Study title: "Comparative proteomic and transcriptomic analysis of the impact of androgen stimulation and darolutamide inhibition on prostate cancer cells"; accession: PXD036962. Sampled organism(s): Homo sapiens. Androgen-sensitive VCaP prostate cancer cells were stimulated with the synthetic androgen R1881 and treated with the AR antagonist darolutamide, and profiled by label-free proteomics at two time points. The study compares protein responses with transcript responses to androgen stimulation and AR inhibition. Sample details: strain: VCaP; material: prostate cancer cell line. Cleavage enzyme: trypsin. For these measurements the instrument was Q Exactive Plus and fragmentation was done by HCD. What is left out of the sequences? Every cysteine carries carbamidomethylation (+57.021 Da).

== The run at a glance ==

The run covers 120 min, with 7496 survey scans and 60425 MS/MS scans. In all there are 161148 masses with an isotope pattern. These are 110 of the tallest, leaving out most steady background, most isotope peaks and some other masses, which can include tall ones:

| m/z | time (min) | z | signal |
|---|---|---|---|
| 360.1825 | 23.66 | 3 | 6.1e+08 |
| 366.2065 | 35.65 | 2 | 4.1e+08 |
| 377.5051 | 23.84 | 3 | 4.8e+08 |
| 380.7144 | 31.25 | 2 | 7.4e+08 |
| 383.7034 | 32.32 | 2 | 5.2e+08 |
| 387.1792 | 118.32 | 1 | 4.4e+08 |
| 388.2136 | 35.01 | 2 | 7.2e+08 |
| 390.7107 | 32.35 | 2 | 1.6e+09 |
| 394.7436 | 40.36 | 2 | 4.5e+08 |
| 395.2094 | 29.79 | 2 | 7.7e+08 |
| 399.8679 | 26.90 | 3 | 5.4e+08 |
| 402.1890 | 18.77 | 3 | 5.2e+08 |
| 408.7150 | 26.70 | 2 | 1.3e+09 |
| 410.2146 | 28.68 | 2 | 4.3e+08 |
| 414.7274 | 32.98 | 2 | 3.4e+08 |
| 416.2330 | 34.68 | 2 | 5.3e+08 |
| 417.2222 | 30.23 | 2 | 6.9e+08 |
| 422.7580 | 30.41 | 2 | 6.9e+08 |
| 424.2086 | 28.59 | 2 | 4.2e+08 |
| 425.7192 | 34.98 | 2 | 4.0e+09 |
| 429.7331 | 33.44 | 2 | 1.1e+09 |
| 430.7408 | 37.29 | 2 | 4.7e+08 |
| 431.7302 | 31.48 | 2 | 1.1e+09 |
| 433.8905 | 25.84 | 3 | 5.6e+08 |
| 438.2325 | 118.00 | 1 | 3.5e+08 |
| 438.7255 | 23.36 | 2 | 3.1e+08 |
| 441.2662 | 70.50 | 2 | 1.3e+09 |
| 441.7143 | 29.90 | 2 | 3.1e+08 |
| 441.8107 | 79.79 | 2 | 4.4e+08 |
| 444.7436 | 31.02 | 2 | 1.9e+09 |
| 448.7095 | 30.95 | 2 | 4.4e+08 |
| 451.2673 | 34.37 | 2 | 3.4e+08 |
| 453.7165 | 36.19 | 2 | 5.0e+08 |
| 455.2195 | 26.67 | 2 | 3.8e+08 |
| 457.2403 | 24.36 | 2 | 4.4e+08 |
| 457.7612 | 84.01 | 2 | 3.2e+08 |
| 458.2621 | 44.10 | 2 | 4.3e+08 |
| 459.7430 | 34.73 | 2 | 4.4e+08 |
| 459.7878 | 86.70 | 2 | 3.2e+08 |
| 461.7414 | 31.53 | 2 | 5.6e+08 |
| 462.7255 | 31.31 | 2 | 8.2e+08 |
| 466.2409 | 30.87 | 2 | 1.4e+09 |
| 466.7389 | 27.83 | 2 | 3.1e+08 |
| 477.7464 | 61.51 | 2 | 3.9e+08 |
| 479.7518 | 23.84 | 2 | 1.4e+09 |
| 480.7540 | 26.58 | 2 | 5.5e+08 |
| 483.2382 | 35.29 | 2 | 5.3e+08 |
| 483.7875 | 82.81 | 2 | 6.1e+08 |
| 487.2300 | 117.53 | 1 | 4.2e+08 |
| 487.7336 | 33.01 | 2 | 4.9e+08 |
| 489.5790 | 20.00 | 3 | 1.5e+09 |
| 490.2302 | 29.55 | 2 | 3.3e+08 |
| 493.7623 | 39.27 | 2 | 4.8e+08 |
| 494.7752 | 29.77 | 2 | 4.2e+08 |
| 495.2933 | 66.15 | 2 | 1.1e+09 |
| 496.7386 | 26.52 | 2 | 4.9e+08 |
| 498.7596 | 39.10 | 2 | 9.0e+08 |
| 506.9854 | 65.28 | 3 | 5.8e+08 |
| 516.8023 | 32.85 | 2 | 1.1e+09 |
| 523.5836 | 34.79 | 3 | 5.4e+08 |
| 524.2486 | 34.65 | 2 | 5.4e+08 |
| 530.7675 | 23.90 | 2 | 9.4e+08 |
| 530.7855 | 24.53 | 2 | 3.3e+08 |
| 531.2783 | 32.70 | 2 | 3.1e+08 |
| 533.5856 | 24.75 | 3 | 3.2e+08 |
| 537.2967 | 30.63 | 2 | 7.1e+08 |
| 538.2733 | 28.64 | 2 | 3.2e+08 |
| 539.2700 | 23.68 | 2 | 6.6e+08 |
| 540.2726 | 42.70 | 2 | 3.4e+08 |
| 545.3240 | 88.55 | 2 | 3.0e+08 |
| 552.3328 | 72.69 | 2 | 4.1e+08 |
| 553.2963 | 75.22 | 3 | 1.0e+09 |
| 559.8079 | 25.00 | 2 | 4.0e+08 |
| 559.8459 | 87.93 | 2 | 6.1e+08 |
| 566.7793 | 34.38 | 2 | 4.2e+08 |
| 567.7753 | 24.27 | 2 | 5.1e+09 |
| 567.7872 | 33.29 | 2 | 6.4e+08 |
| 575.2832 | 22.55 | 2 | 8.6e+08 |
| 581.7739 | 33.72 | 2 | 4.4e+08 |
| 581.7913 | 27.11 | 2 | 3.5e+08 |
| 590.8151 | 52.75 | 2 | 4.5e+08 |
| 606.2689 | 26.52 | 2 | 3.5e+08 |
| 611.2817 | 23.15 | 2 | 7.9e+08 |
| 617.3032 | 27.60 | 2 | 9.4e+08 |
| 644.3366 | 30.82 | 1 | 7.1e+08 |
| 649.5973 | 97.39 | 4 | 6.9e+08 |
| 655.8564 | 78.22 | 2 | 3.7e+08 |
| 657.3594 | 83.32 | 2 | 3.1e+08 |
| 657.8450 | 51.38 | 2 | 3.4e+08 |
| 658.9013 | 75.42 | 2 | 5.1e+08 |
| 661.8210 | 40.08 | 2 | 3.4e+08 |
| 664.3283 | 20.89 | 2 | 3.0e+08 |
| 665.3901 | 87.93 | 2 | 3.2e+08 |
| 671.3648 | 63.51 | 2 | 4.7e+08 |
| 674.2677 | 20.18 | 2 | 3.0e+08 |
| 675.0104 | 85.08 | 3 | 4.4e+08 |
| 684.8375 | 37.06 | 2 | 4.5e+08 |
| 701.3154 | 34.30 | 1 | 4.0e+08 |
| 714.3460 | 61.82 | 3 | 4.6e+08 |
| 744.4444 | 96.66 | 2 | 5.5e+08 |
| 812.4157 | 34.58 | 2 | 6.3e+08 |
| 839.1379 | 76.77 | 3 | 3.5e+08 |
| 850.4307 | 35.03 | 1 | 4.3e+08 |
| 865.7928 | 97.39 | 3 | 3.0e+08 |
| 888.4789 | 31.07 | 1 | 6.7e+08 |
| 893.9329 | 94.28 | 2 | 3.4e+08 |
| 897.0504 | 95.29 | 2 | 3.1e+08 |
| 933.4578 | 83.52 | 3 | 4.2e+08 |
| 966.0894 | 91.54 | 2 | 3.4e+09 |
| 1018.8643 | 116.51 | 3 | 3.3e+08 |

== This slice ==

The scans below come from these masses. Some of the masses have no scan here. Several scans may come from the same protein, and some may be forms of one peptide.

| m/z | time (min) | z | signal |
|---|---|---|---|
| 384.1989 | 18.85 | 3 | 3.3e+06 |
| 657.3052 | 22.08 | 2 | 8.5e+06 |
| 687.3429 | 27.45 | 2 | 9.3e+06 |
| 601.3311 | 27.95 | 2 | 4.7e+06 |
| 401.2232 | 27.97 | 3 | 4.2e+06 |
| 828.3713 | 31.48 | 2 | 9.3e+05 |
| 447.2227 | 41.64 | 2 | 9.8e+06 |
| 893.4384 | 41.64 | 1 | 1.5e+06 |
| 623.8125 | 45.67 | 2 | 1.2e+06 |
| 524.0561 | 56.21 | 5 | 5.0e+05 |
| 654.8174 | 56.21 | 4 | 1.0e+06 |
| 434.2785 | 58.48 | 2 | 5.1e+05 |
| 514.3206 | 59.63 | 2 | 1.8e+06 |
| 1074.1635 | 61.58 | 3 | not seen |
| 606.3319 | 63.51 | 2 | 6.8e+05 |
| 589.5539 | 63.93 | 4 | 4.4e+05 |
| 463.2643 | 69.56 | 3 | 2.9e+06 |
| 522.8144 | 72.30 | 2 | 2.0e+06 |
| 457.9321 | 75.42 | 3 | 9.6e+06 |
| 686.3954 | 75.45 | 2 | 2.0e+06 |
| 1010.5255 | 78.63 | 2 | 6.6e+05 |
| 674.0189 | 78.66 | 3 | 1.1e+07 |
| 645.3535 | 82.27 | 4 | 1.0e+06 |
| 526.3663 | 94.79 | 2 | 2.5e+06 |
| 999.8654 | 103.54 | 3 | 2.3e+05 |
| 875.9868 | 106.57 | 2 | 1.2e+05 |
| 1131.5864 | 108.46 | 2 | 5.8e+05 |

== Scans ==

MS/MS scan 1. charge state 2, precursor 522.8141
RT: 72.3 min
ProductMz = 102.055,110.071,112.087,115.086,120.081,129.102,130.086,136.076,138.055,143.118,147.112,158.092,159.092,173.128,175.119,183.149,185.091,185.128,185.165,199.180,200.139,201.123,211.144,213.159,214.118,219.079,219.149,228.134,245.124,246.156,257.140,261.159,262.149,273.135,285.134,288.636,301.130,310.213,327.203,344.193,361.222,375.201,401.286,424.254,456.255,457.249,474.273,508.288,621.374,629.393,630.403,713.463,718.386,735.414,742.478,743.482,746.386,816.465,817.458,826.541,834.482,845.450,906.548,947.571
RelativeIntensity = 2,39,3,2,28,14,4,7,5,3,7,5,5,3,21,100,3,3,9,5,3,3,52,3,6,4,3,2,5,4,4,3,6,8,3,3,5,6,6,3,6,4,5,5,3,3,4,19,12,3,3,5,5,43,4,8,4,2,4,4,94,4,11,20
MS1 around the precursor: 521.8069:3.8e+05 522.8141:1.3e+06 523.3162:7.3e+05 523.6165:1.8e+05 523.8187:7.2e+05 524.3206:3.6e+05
ID: PIVNLFVSR 99%
Ion assignments:
- 112.087: immonium R-17
- 120.081: immonium F
- 158.092: y1-17
- 175.119: y1
- 183.149: a2
- 185.165: internal IV-28
- 200.139: internal NL-28
- 211.144: b2
- 213.159: internal IV
- 214.118: internal VN
- 228.134: internal NL
- 245.124: y2-17
- 261.159: internal LF
- 262.149: y2
- 310.213: b3
- 327.203: internal IVN
- 344.193: y3-17
- 361.222: y3
- 375.201: internal NLF
- 424.254: b4
- 474.273: internal VNLF
- 508.288: y4
- 621.374: y5
- 718.386: y6-17
- 735.414: y6
- 816.465: y7-18
- 817.458: y7-17
- 834.482: y7
- 947.571: y8

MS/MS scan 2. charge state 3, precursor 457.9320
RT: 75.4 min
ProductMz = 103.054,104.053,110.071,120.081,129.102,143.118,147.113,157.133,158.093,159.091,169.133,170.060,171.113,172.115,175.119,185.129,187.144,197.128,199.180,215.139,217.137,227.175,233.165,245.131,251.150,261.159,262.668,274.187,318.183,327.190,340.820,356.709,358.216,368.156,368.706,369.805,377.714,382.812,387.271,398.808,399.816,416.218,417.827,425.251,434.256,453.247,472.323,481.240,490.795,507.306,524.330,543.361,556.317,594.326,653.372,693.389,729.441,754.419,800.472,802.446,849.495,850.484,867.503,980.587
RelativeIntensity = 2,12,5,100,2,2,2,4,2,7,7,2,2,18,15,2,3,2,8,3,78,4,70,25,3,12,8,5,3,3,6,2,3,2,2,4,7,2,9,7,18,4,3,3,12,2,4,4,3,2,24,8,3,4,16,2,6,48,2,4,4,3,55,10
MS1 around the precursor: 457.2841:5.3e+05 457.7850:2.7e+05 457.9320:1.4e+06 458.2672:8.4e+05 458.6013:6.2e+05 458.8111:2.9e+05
ID: FIMILTEHLVR 99%
Ion assignments:
- 104.053: immonium M
- 110.071: immonium H
- 120.081: immonium F
- 158.093: y1-17
- 175.119: y1
- 187.144: internal LT-28
- 197.128: internal LT-18
- 199.180: internal IL-28
- 215.139: internal LT
- 217.137: internal IM-28
- 227.175: internal IL
- 233.165: a2
- 245.131: internal IM
- 251.150: internal HL
- 261.159: b2
- 262.668: y4^2+
- 274.187: y2
- 318.183: y5-18^2+
- 327.190: y5^2+
- 358.216: internal IMI
- 368.156: internal TEH
- 368.706: y6-18^2+
- 377.714: y6^2+
- 387.271: y3
- 425.251: y7-18^2+
- 434.256: y7^2+
- 481.240: internal LTEH
- 490.795: y8^2+
- 507.306: y4-17
- 524.330: y4
- 556.317: y9^2+
- 653.372: y5
- 754.419: y6
- 849.495: y7-18
- 850.484: y7-17
- 867.503: y7
- 980.587: y8

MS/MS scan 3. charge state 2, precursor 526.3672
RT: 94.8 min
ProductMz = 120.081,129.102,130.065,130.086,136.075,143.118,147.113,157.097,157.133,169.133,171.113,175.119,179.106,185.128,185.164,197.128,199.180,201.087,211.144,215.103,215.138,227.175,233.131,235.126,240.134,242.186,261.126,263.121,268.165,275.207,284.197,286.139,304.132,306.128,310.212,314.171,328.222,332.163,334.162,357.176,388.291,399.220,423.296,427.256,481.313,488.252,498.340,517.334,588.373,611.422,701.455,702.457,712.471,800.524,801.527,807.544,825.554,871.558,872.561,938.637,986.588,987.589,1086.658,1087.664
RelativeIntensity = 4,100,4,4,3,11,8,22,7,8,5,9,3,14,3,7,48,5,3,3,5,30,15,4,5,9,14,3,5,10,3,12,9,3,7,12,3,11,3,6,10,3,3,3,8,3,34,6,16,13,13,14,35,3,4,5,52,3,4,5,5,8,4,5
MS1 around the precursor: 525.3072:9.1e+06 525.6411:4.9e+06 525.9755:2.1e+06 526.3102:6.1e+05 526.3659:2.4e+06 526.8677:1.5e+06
ID: LLLTLPLLR 99%
Ion assignments:
- 175.119: y1
- 199.180: a2
- 227.175: b2
- 310.212: internal LLT-18
- 328.222: internal LLT
- 423.296: b4-18
- 481.313: y4-17
- 498.340: y4
- 611.422: y5
- 712.471: y6
- 807.544: y7-18
- 825.554: y7
- 938.637: y8

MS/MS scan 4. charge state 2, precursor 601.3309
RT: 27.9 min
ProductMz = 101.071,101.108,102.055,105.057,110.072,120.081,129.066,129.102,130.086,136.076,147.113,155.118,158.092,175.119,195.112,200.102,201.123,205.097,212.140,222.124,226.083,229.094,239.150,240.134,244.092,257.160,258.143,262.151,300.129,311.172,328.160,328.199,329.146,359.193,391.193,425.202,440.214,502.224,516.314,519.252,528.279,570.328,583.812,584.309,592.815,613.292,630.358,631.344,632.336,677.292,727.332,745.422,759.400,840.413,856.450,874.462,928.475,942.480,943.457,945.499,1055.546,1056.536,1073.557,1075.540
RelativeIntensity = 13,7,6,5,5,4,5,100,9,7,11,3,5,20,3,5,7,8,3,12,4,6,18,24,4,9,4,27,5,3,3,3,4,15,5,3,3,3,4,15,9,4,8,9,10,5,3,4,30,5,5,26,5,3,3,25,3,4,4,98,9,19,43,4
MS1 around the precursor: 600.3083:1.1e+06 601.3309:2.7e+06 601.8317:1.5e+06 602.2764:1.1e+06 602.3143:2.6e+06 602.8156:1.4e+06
ID: KQAEILQESR 99%
Ion assignments:
- 101.071: immonium Q
- 101.108: a1
- 102.055: immonium E
- 158.092: y1-17
- 175.119: y1
- 200.102: internal QA
- 239.150: b2-18
- 240.134: b2-17
- 257.160: b2
- 262.151: y2
- 311.172: b3-17
- 328.199: b3
- 329.146: internal QAE
- 391.193: y3
- 440.214: b4-17
- 502.224: y4-17
- 519.252: y4
- 528.279: y9-18^2+
- 570.328: b5
- 592.815: parent-17^2+
- 632.336: y5
- 745.422: y6
- 856.450: y7-18
- 874.462: y7
- 928.475: y8-17
- 945.499: y8
- 1055.546: y9-18
- 1056.536: y9-17
- 1073.557: y9

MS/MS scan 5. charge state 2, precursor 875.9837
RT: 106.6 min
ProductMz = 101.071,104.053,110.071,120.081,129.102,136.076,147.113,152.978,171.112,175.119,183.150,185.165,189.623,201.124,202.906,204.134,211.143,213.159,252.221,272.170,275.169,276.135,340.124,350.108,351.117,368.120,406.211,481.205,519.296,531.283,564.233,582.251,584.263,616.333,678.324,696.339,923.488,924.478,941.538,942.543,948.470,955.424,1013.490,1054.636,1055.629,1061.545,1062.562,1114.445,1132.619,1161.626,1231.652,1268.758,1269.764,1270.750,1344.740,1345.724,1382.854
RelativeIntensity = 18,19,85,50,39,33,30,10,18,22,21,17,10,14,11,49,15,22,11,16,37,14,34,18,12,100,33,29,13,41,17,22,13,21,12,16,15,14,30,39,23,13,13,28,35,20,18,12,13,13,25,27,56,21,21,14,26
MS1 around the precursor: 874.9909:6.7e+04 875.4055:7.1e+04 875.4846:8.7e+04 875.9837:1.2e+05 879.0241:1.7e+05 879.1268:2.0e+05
ID: REEGIYSILVALMAGK as its M+1 isotope 90%
Ion assignments:
- 104.053: immonium M
- 129.102: y1-18
- 136.076: immonium Y
- 147.113: y1
- 204.134: y2
- 275.169: y3
- 406.211: y4
- 519.296: y5
- 531.283: b9^2+
- 616.333: b11^2+
- 948.470: b8
- 1061.545: b9
- 1231.652: b11
- 1344.740: b12

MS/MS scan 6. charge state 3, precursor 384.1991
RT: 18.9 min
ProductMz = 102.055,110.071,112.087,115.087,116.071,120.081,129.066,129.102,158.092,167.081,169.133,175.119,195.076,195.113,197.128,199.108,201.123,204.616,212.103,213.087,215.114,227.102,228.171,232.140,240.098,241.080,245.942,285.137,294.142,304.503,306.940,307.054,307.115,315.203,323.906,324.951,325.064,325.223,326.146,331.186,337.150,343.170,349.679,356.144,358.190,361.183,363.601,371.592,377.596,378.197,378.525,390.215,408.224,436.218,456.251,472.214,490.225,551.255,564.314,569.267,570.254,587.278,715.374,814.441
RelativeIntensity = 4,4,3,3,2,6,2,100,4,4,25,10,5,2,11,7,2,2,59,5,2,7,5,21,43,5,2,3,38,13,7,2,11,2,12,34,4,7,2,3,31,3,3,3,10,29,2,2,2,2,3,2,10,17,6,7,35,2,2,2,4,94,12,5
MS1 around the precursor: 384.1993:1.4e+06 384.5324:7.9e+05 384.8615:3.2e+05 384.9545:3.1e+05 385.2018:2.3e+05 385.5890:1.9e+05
ID: QE(-18.01)PVKPEEGR 90%
Ion assignments:
- 102.055: immonium E
- 112.087: immonium R-17
- 158.092: y1-17
- 169.133: internal PV-28
- 175.119: y1
- 197.128: internal PV
- 199.108: internal PE-28
- 212.103: a2
- 215.114: y2-17
- 227.102: internal PE
- 228.171: internal VK
- 232.140: y2
- 240.098: b2
- 285.137: y5-18^2+
- 294.142: y5^2+
- 304.503: y8^3+
- 325.223: internal PVK
- 331.186: b6^2+
- 337.150: b3
- 343.170: y3-18
- 349.679: y6-17^2+
- 356.144: internal PEE
- 358.190: y6^2+
- 361.183: y3
- 378.197: parent-18^3+
- 378.525: parent-17^3+
- 408.224: a4
- 436.218: b4
- 456.251: y8^2+
- 472.214: y4-18
- 490.225: y4
- 564.314: b5
- 569.267: y5-18
- 570.254: y5-17
- 587.278: y5
- 715.374: y6
- 814.441: y7

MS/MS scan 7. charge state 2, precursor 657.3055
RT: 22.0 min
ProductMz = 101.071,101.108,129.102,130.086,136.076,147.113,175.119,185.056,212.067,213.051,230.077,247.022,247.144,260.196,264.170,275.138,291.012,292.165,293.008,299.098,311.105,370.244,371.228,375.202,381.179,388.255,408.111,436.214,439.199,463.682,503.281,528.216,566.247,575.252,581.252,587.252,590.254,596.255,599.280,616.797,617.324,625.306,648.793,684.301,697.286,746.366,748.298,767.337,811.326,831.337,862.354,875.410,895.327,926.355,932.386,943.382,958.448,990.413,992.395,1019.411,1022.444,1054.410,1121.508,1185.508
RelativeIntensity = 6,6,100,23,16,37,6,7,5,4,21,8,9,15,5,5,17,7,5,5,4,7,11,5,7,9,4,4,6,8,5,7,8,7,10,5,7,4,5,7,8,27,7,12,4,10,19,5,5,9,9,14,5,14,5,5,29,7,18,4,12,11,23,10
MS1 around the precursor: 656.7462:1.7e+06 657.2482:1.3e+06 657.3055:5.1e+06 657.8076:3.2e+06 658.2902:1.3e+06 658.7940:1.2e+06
ID: KYM(+15.99)EENDQLK 99%
Ion assignments:
- 101.071: immonium Q
- 101.108: a1
- 129.102: y1-18
- 130.086: y1-17
- 136.076: immonium Y
- 147.113: y1
- 260.196: y2
- 264.170: a2
- 275.138: b2-17
- 292.165: b2
- 370.244: y3-18
- 371.228: y3-17
- 375.202: b3-64
- 388.255: y3
- 439.199: b3
- 463.682: b7^2+
- 503.281: y4
- 575.252: b9-18^2+
- 617.324: y5
- 625.306: parent-64^2+
- 648.793: parent-17^2+
- 697.286: b5
- 746.366: y6
- 811.326: b6
- 862.354: b7-64
- 875.410: y7
- 926.355: b7
- 958.448: y8-64
- 990.413: b8-64
- 1022.444: y8
- 1054.410: b8
- 1121.508: y9-64
- 1185.508: y9

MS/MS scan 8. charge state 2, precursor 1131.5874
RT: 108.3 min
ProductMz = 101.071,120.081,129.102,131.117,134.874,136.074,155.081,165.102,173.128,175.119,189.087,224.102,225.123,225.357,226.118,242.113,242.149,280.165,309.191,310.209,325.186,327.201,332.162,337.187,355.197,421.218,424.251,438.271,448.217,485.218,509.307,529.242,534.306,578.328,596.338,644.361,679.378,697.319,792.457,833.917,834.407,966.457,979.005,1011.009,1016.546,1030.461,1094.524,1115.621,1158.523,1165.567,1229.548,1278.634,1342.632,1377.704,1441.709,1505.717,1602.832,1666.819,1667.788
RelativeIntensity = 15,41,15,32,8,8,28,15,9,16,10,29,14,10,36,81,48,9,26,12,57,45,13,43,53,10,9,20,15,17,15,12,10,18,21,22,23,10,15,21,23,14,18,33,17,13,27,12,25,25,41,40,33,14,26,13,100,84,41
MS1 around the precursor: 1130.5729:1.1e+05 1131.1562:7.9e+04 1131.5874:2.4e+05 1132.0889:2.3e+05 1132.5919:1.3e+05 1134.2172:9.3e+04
ID: LQPGSLPQVLAQATEMLYM(+15.99)R 85% / LQPGSLPQVLAQATEM(+15.99)LYMR 5%
Positional isomers that this scan does not fully resolve.
Ion assignments under the best match:
- 101.071: immonium Q
- 136.074: immonium Y
- 175.119: y1
- 224.102: internal PGS-18
- 225.123: b2-17
- 242.113: internal PGS
- 242.149: b2
- 325.186: internal PQV
- 355.197: internal PGSL
- 421.218: y3-64
- 438.271: internal LPQV
- 485.218: y3
- 509.307: internal PQVLA
- 578.328: b6-18
- 596.338: b6
- 833.917: y14^2+
- 979.005: y18-64^2+
- 1011.009: y18^2+
- 1030.461: y8
- 1094.524: y9-64
- 1158.523: y9
- 1165.567: y10-64
- 1229.548: y10
- 1342.632: y11
- 1441.709: y12
- 1602.832: y14-64
- 1666.819: y14

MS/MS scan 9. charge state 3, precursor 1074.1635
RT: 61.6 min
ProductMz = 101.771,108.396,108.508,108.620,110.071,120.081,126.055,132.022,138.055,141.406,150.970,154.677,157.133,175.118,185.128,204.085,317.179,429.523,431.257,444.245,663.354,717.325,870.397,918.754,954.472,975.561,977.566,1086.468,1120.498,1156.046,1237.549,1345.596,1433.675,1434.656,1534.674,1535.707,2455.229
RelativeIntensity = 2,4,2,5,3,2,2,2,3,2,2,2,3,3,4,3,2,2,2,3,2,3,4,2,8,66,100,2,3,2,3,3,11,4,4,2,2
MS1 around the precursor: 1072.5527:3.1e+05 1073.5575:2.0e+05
ID: LASTGTSEYAAYDQN(+0.98)ITPLHTDFSGSSTER 70% / LASTGTSEYAAYDQ(+0.98)NITPLHTDFSGSSTER 15%
Positional isomers that this scan does not fully resolve.
Ion assignments under the best match:
- 110.071: immonium H
- 120.081: immonium F
- 157.133: a2
- 175.118: y1
- 185.128: b2
- 717.325: y13^2+
- 870.397: y8
- 1086.468: y10
- 1120.498: y20^2+
- 1156.046: y21^2+
- 1237.549: y22^2+
- 1345.596: y24^2+
- 1433.675: y13

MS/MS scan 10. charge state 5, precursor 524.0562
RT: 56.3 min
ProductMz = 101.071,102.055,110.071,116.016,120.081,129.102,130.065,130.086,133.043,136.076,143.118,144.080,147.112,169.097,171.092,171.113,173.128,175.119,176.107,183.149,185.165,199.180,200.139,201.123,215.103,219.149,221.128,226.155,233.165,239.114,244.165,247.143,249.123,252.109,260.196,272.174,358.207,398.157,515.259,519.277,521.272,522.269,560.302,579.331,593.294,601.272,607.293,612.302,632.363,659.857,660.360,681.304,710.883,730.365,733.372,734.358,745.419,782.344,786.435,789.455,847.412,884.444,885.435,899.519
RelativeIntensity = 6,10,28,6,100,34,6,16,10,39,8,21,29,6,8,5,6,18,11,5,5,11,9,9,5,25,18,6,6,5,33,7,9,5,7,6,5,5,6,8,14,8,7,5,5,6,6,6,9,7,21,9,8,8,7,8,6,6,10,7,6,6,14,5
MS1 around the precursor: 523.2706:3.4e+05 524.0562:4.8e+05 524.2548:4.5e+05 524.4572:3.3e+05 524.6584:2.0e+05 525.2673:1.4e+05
ID: VFTFTHNPHQLHVFETCYNPK 99%
Ion assignments:
- 101.071: immonium Q
- 102.055: immonium E
- 110.071: immonium H
- 120.081: immonium F
- 129.102: y1-18
- 130.086: y1-17
- 133.043: immonium C(cam)
- 136.076: immonium Y
- 147.112: y1
- 171.092: y3-17^2+
- 219.149: a2
- 221.128: internal FT-28
- 226.155: y2-18
- 239.114: internal TH
- 244.165: y2
- 247.143: b2
- 249.123: internal FT
- 252.109: internal HN
- 358.207: y3
- 521.272: y4
- 612.302: b15^3+
- 681.304: y5
- 730.365: b12^2+
- 733.372: b6
- 782.344: y6
- 847.412: b7
- 885.435: y14^2+

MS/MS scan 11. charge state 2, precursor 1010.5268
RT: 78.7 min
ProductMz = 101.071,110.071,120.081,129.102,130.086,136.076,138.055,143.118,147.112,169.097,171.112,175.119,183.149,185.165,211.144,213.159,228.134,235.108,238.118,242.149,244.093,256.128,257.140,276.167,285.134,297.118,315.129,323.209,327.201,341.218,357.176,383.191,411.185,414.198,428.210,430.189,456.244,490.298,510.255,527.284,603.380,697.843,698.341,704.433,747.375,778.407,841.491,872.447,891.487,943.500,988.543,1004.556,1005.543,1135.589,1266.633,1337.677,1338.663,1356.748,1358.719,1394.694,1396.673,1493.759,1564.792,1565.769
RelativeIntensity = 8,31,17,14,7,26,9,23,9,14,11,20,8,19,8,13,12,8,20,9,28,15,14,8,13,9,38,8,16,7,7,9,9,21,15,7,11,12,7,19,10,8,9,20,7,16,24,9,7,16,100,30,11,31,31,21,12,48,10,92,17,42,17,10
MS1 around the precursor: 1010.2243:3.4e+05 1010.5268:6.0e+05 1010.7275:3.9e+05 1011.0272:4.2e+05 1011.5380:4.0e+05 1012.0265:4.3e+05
ID: VLNEAVGAMMYHTITLTR 99%
Ion assignments:
- 110.071: immonium H
- 136.076: immonium Y
- 143.118: internal AV-28
- 171.112: internal AV
- 175.119: y1
- 185.165: a2
- 213.159: b2
- 228.134: internal LN
- 244.093: internal NE
- 276.167: y2
- 297.118: internal NEA-18
- 315.129: internal NEA
- 327.201: b3
- 357.176: internal LNE
- 414.198: internal NEAV
- 428.210: internal LNEA
- 456.244: b4
- 490.298: y4
- 510.255: b5-17
- 527.284: b5
- 603.380: y5
- 697.843: y12^2+
- 698.341: y12^2+ iso1
- 704.433: y6
- 747.375: y13^2+
- 841.491: y7
- 1004.556: y8
- 1135.589: y9
- 1266.633: y10
- 1337.677: y11
- 1394.694: y12
- 1493.759: y13
- 1564.792: y14

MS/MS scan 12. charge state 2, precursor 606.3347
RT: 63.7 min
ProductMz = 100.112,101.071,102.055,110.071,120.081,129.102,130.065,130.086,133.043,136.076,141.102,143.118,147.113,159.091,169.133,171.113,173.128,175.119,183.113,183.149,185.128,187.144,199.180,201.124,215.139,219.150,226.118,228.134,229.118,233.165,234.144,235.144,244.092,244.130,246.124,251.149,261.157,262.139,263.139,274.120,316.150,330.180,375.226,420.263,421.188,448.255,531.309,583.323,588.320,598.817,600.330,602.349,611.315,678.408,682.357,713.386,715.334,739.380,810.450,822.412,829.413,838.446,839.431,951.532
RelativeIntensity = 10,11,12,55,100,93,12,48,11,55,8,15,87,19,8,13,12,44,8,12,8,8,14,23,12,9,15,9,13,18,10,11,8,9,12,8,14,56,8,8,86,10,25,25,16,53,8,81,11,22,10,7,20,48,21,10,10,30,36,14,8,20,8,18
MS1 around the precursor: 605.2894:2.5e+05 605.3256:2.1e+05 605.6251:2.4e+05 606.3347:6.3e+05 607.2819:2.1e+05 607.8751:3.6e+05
ID: none found

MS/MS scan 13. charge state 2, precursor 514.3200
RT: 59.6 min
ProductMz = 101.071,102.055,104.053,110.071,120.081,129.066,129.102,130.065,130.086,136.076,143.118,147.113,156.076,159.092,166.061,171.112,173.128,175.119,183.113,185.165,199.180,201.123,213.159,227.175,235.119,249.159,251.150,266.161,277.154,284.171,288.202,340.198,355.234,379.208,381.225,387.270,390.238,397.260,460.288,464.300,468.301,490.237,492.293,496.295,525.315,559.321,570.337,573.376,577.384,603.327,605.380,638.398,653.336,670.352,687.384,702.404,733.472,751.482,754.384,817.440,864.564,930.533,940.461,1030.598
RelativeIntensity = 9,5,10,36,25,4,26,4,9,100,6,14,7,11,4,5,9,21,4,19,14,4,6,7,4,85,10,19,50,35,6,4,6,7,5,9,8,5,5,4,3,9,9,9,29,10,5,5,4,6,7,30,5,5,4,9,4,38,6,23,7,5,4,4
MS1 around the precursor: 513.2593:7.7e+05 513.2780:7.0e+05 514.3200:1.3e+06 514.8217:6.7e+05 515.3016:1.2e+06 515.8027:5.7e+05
ID: YLLLGAIHK 99%
Ion assignments:
- 101.071: internal GA-28
- 110.071: immonium H
- 129.066: internal GA
- 129.102: y1-18
- 130.086: y1-17
- 136.076: immonium Y
- 143.118: internal LG-28
- 147.113: y1
- 171.112: internal LG
- 199.180: internal LL-28
- 227.175: internal LL
- 249.159: a2
- 251.150: internal IH
- 266.161: y2-18
- 277.154: b2
- 284.171: y2
- 355.234: internal LLGA
- 379.208: internal GAIH
- 390.238: b3
- 397.260: y3
- 525.315: y5
- 638.398: y6
- 751.482: y7
- 864.564: y8

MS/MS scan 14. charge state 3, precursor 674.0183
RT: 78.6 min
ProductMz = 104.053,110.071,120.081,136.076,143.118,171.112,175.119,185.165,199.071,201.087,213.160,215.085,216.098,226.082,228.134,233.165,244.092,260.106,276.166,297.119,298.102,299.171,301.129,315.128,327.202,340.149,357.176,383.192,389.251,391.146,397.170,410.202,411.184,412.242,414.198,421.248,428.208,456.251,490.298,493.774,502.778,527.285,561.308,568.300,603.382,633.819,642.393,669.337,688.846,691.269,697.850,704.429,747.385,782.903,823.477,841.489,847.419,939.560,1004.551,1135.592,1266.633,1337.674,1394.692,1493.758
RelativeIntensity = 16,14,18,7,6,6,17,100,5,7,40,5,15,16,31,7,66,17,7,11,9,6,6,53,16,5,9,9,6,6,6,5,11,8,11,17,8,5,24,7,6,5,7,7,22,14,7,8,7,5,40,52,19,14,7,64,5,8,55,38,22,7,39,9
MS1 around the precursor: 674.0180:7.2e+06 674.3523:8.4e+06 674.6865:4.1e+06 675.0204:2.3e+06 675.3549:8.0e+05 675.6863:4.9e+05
The same neutral mass as scan 11, in a different charge state and at about the same time. Shared peaks include that scan's y8, y9, y10, y11, y12, y12^2+, y13 and y13^2+.
ID: VLNEAVGAMMYHTITLTR 99%
Ion assignments:
- 104.053: immonium M
- 110.071: immonium H
- 136.076: immonium Y
- 143.118: internal AV-28
- 171.112: internal AV
- 175.119: y1
- 185.165: a2
- 201.087: internal EA
- 213.160: b2
- 216.098: internal NE-28
- 226.082: internal NE-18
- 228.134: internal LN
- 244.092: internal NE
- 260.106: internal GAM
- 276.166: y2
- 297.119: internal NEA-18
- 299.171: internal AVGA
- 301.129: internal YH
- 315.128: internal NEA
- 327.202: b3
- 357.176: internal LNE
- 389.251: y3
- 391.146: internal GAMM
- 412.242: y7-18^2+
- 414.198: internal NEAV
- 421.248: y7^2+
- 490.298: y4
- 493.774: y8-18^2+
- 502.778: y8^2+
- 527.285: b5
- 568.300: y9^2+
- 603.382: y5
- 633.819: y10^2+
- 669.337: y11^2+
- 688.846: y12-18^2+
- 697.850: y12^2+
- 704.429: y6
- 747.385: y13^2+
- 782.903: y14^2+
- 823.477: y7-18
- 841.489: y7
- 847.419: y15^2+
- 1004.551: y8
- 1135.592: y9
- 1266.633: y10
- 1337.674: y11
- 1394.692: y12
- 1493.758: y13

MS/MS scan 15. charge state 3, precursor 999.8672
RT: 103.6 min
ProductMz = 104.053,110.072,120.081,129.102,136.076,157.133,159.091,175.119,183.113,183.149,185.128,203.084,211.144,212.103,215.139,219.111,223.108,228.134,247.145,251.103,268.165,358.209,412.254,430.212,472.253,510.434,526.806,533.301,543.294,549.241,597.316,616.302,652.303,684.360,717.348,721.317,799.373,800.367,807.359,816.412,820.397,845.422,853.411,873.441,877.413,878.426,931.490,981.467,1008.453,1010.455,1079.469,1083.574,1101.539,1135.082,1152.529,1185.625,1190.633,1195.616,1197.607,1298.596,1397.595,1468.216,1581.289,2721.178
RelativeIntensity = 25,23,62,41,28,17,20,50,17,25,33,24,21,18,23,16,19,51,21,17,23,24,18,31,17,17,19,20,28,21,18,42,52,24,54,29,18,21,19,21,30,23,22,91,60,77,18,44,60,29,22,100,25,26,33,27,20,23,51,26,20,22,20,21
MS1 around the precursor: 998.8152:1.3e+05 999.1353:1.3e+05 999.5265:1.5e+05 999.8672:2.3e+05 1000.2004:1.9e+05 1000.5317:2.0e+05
ID: MALNLWPVPHGLEDLLNPIGVTGSNPNK as its M+1 isotope 90%
Ion assignments:
- 104.053: immonium M
- 110.072: immonium H
- 129.102: y1-18
- 159.091: immonium W
- 203.084: b2
- 268.165: internal PIG
- 358.209: y3
- 412.254: internal ALNL
- 430.212: b4
- 472.253: y4
- 543.294: b5
- 616.302: y6
- 717.348: y7
- 816.412: y8
- 873.441: y9
- 1083.574: y11
- 1197.607: y12

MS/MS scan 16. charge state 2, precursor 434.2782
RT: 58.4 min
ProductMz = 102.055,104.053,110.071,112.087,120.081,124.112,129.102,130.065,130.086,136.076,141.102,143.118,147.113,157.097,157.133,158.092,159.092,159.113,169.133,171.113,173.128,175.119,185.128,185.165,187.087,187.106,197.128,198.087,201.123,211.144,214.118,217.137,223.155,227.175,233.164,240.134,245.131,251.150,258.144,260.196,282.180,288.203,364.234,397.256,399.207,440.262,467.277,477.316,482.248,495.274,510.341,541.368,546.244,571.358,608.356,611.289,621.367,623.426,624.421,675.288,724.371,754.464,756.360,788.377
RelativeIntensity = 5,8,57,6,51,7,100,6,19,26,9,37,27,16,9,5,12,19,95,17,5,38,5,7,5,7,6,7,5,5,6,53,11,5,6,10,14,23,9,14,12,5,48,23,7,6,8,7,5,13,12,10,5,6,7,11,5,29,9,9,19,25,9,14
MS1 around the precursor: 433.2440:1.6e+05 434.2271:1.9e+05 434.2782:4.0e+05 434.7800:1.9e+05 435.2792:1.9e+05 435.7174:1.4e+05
ID: LMLLHIK 99%
Ion assignments:
- 104.053: immonium M
- 110.071: immonium H
- 129.102: y1-18
- 130.086: y1-17
- 147.113: y1
- 217.137: a2
- 245.131: b2
- 260.196: y2
- 364.234: internal LLH
- 397.256: y3
- 477.316: internal LLHI
- 495.274: internal MLLH
- 510.341: y4
- 608.356: b5
- 623.426: y5
- 754.464: y6

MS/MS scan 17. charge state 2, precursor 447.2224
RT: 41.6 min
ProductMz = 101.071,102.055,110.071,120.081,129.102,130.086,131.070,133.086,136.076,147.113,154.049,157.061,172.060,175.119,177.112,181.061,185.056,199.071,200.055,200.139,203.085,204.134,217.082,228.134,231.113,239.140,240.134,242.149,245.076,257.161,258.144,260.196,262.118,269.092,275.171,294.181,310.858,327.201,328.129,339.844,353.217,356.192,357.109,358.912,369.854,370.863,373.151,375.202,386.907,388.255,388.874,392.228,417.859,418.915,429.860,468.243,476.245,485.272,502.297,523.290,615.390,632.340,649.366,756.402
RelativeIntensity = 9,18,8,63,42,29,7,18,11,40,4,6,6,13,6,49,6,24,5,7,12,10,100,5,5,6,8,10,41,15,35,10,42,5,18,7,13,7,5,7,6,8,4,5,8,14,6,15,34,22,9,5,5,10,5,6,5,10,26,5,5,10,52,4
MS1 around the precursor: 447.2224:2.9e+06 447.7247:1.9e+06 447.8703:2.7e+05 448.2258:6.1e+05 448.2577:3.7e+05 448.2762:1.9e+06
ID: DEFNLQK 99%
Ion assignments:
- 101.071: immonium Q
- 102.055: immonium E
- 120.081: immonium F
- 129.102: y1-18
- 130.086: y1-17
- 147.113: y1
- 200.139: internal NL-28
- 217.082: a2
- 228.134: internal NL
- 242.149: internal LQ
- 245.076: b2
- 257.161: y2-18
- 258.144: y2-17
- 262.118: internal FN
- 275.171: y2
- 356.192: internal NLQ
- 375.202: internal FNL
- 388.255: y3
- 485.272: y4-17
- 502.297: y4
- 632.340: y5-17
- 649.366: y5

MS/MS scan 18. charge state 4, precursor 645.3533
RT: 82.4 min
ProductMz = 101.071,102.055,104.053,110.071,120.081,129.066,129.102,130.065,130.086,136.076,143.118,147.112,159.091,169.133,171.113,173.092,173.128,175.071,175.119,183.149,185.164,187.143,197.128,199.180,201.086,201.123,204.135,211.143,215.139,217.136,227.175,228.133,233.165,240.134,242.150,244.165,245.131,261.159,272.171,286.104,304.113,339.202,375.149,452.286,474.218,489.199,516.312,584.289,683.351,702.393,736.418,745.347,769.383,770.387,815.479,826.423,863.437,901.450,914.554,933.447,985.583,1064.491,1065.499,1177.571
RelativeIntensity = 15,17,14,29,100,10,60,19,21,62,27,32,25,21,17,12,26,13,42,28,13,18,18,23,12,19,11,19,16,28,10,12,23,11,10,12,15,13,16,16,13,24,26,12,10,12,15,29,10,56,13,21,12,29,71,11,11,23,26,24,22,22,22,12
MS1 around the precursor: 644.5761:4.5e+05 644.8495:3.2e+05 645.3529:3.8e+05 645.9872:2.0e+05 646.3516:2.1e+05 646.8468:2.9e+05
ID: no reliable match

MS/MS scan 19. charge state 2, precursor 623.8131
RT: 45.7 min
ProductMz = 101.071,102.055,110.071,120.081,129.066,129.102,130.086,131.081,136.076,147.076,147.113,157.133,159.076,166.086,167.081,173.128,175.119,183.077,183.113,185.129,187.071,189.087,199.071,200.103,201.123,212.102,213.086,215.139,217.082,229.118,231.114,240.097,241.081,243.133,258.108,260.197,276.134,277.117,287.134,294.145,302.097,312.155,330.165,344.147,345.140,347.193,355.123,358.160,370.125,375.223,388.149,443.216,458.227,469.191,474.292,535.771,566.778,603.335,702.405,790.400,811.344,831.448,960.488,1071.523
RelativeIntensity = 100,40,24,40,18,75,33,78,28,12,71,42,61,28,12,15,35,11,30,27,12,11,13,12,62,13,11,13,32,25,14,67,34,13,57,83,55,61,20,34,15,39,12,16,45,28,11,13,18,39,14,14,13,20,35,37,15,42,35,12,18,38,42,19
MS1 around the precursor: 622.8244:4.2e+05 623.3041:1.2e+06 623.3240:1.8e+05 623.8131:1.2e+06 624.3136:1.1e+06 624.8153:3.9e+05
ID: SAQEEVEVDIK 99%
Ion assignments:
- 101.071: immonium Q
- 102.055: immonium E
- 129.102: y1-18
- 130.086: y1-17
- 131.081: a2
- 147.113: y1
- 159.076: b2
- 260.197: y2
- 287.134: b3
- 344.147: internal EVD
- 358.160: internal EEV
- 375.223: y3
- 443.216: internal VEVD
- 474.292: y4
- 535.771: y9-18^2+
- 603.335: y5
- 702.405: y6
- 831.448: y7
- 960.488: y8
- 1071.523: y9-17

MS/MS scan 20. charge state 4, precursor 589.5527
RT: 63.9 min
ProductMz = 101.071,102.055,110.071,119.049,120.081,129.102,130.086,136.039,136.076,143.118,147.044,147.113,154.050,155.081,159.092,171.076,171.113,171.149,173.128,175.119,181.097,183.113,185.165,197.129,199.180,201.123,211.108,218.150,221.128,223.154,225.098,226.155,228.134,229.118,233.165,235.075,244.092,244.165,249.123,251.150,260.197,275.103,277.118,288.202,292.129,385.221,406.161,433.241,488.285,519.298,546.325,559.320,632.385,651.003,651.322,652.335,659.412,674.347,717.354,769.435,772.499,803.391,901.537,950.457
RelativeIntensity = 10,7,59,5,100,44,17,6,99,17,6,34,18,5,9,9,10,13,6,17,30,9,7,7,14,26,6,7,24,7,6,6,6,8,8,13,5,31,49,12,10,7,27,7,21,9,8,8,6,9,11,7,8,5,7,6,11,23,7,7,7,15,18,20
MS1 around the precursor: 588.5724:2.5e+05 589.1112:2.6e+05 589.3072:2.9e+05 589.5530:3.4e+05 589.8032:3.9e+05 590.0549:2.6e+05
ID: YQLGSSFHSHLSELHIFQPK 90%
Ion assignments:
- 101.071: immonium Q
- 102.055: immonium E
- 110.071: immonium H
- 120.081: immonium F
- 129.102: y1-18
- 130.086: y1-17
- 136.076: immonium Y
- 147.113: y1
- 226.155: y2-18
- 244.165: y2
- 275.103: b2-17
- 292.129: b2
- 385.221: y6^2+
- 519.298: y4
- 651.003: y17^3+
- 769.435: y6

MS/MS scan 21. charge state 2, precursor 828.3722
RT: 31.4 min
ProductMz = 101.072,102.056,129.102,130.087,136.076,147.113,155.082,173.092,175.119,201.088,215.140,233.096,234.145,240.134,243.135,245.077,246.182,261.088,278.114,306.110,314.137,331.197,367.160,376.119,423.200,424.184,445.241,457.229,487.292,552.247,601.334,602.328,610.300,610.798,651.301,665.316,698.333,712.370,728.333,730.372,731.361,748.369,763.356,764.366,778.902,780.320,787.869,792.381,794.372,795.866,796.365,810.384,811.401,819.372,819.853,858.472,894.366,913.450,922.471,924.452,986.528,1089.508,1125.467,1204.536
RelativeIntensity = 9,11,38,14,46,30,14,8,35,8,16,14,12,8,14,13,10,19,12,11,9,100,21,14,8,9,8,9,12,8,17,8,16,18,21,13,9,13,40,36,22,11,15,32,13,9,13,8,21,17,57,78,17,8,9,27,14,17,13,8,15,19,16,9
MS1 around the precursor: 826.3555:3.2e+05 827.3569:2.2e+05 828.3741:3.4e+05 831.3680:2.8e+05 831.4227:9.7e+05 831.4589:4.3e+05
ID: MEDETQKELETM(+15.99)R 90%
Ion assignments:
- 101.072: immonium Q
- 102.056: immonium E
- 175.119: y1
- 233.096: a2
- 261.088: b2
- 376.119: b3
- 423.200: y3
- 552.247: y4
- 601.334: y5-64
- 665.316: y5
- 698.333: y11^2+
- 730.372: y6-64
- 794.372: y6
- 796.365: parent-64^2+
- 819.372: parent-18^2+
- 819.853: parent-17^2+
- 858.472: y7-64
- 922.471: y7
- 986.528: y8-64

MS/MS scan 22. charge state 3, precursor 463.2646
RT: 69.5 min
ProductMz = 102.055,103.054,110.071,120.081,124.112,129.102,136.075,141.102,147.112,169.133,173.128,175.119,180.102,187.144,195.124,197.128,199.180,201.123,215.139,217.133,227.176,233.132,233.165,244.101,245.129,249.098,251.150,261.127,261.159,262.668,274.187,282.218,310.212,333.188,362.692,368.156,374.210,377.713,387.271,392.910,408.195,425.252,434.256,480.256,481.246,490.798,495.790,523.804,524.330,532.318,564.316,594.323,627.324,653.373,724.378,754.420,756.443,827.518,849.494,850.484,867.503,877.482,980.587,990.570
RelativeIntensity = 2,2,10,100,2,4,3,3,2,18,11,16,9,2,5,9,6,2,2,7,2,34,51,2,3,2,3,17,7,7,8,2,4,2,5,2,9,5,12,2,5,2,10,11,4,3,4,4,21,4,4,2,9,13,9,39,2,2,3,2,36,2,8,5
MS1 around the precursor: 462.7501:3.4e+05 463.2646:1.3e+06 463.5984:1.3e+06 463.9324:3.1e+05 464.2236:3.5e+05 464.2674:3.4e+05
Relative to scan 2, this peptide measures about 16.00 Da heavier. Recurring here: that scan's y4^2+, y5, y6, y6^2+, y7, y7^2+, y8 and y8^2+. Shifted by that mass, divided by the ion's charge: that scan's y9^2+ to 564.316.
ID: FIM(+15.99)ILTEHLVR 99%
Ion assignments:
- 102.055: immonium E
- 110.071: immonium H
- 120.081: immonium F
- 175.119: y1
- 187.144: internal LT-28
- 197.128: internal LT-18
- 199.180: internal IL-28
- 215.139: internal LT
- 227.176: internal IL
- 233.132: internal IM(+15.99)-28
- 233.165: a2
- 251.150: internal HL
- 261.127: internal IM(+15.99)
- 261.159: b2
- 262.668: y4^2+
- 274.187: y2
- 368.156: internal TEH
- 374.210: internal IM(+15.99)I
- 377.713: y6^2+
- 387.271: y3
- 408.195: b3
- 425.252: y7-18^2+
- 434.256: y7^2+
- 490.798: y8^2+
- 524.330: y4
- 532.318: y9-64^2+
- 564.316: y9^2+
- 653.373: y5
- 754.420: y6
- 849.494: y7-18
- 850.484: y7-17
- 867.503: y7
- 980.587: y8

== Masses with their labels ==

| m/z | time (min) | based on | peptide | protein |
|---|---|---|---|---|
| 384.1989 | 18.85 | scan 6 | QE(-18.01)PVKPEEGR | RHOA |
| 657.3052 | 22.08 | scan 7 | KYM(+15.99)EENDQLK | BCAP31 |
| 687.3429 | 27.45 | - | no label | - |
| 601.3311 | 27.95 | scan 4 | KQAEILQESR | TBCA |
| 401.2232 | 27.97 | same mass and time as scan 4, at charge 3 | KQAEILQESR | TBCA |
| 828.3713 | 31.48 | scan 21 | MEDETQKELETM(+15.99)R | PITPNB |
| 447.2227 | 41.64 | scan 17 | DEFNLQK | EMC1 |
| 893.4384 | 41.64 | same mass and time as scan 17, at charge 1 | DEFNLQK | EMC1 |
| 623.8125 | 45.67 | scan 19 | SAQEEVEVDIK | MIDEAS |
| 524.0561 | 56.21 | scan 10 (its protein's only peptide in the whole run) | VFTFTHNPHQLHVFETCYNPK | WDR45B (rests on one peptide) |
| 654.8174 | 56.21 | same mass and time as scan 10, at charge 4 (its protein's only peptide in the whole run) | VFTFTHNPHQLHVFETCYNPK | WDR45B (rests on one peptide) |
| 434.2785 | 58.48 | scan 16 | LMLLHIK | AGPAT1 |
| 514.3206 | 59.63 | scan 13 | YLLLGAIHK | TTC39C |
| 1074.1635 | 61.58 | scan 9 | LASTGTSEYAAYDQN(+0.98)ITPLHTDFSGSSTER (site uncertain) | INTS14 |
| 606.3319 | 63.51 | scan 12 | no label | - |
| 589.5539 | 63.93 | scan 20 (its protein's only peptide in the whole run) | YQLGSSFHSHLSELHIFQPK | ZNF525 (rests on one peptide) |
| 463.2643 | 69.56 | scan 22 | FIM(+15.99)ILTEHLVR | NCBP1 |
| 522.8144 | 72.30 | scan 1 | PIVNLFVSR | ANKH |
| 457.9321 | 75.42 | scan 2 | FIMILTEHLVR | NCBP1 |
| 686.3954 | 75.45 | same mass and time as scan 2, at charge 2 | FIMILTEHLVR | NCBP1 |
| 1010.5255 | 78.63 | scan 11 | VLNEAVGAMMYHTITLTR | CTBP2 |
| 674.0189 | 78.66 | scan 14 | VLNEAVGAMMYHTITLTR | CTBP2 |
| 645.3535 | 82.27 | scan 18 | no label | - |
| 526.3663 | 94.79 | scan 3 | LLLTLPLLR | ESRRA (or a close relative) |
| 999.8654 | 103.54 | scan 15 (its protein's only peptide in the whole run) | MALNLWPVPHGLEDLLNPIGVTGSNPNK as its M+1 isotope | PIK3CA (rests on one peptide) |
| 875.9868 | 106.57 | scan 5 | REEGIYSILVALMAGK as its M+1 isotope | ATP7A |
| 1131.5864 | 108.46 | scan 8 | LQPGSLPQVLAQATEMLYM(+15.99)R (site uncertain) | NCBP1 |

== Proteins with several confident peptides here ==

- Scans 2, 8 and 22: 2 peptides of Nuclear cap-binding protein subunit 1 (NCBP1, Q09161). These scans cover residues 382-401 and 717-727 of its 790 residues.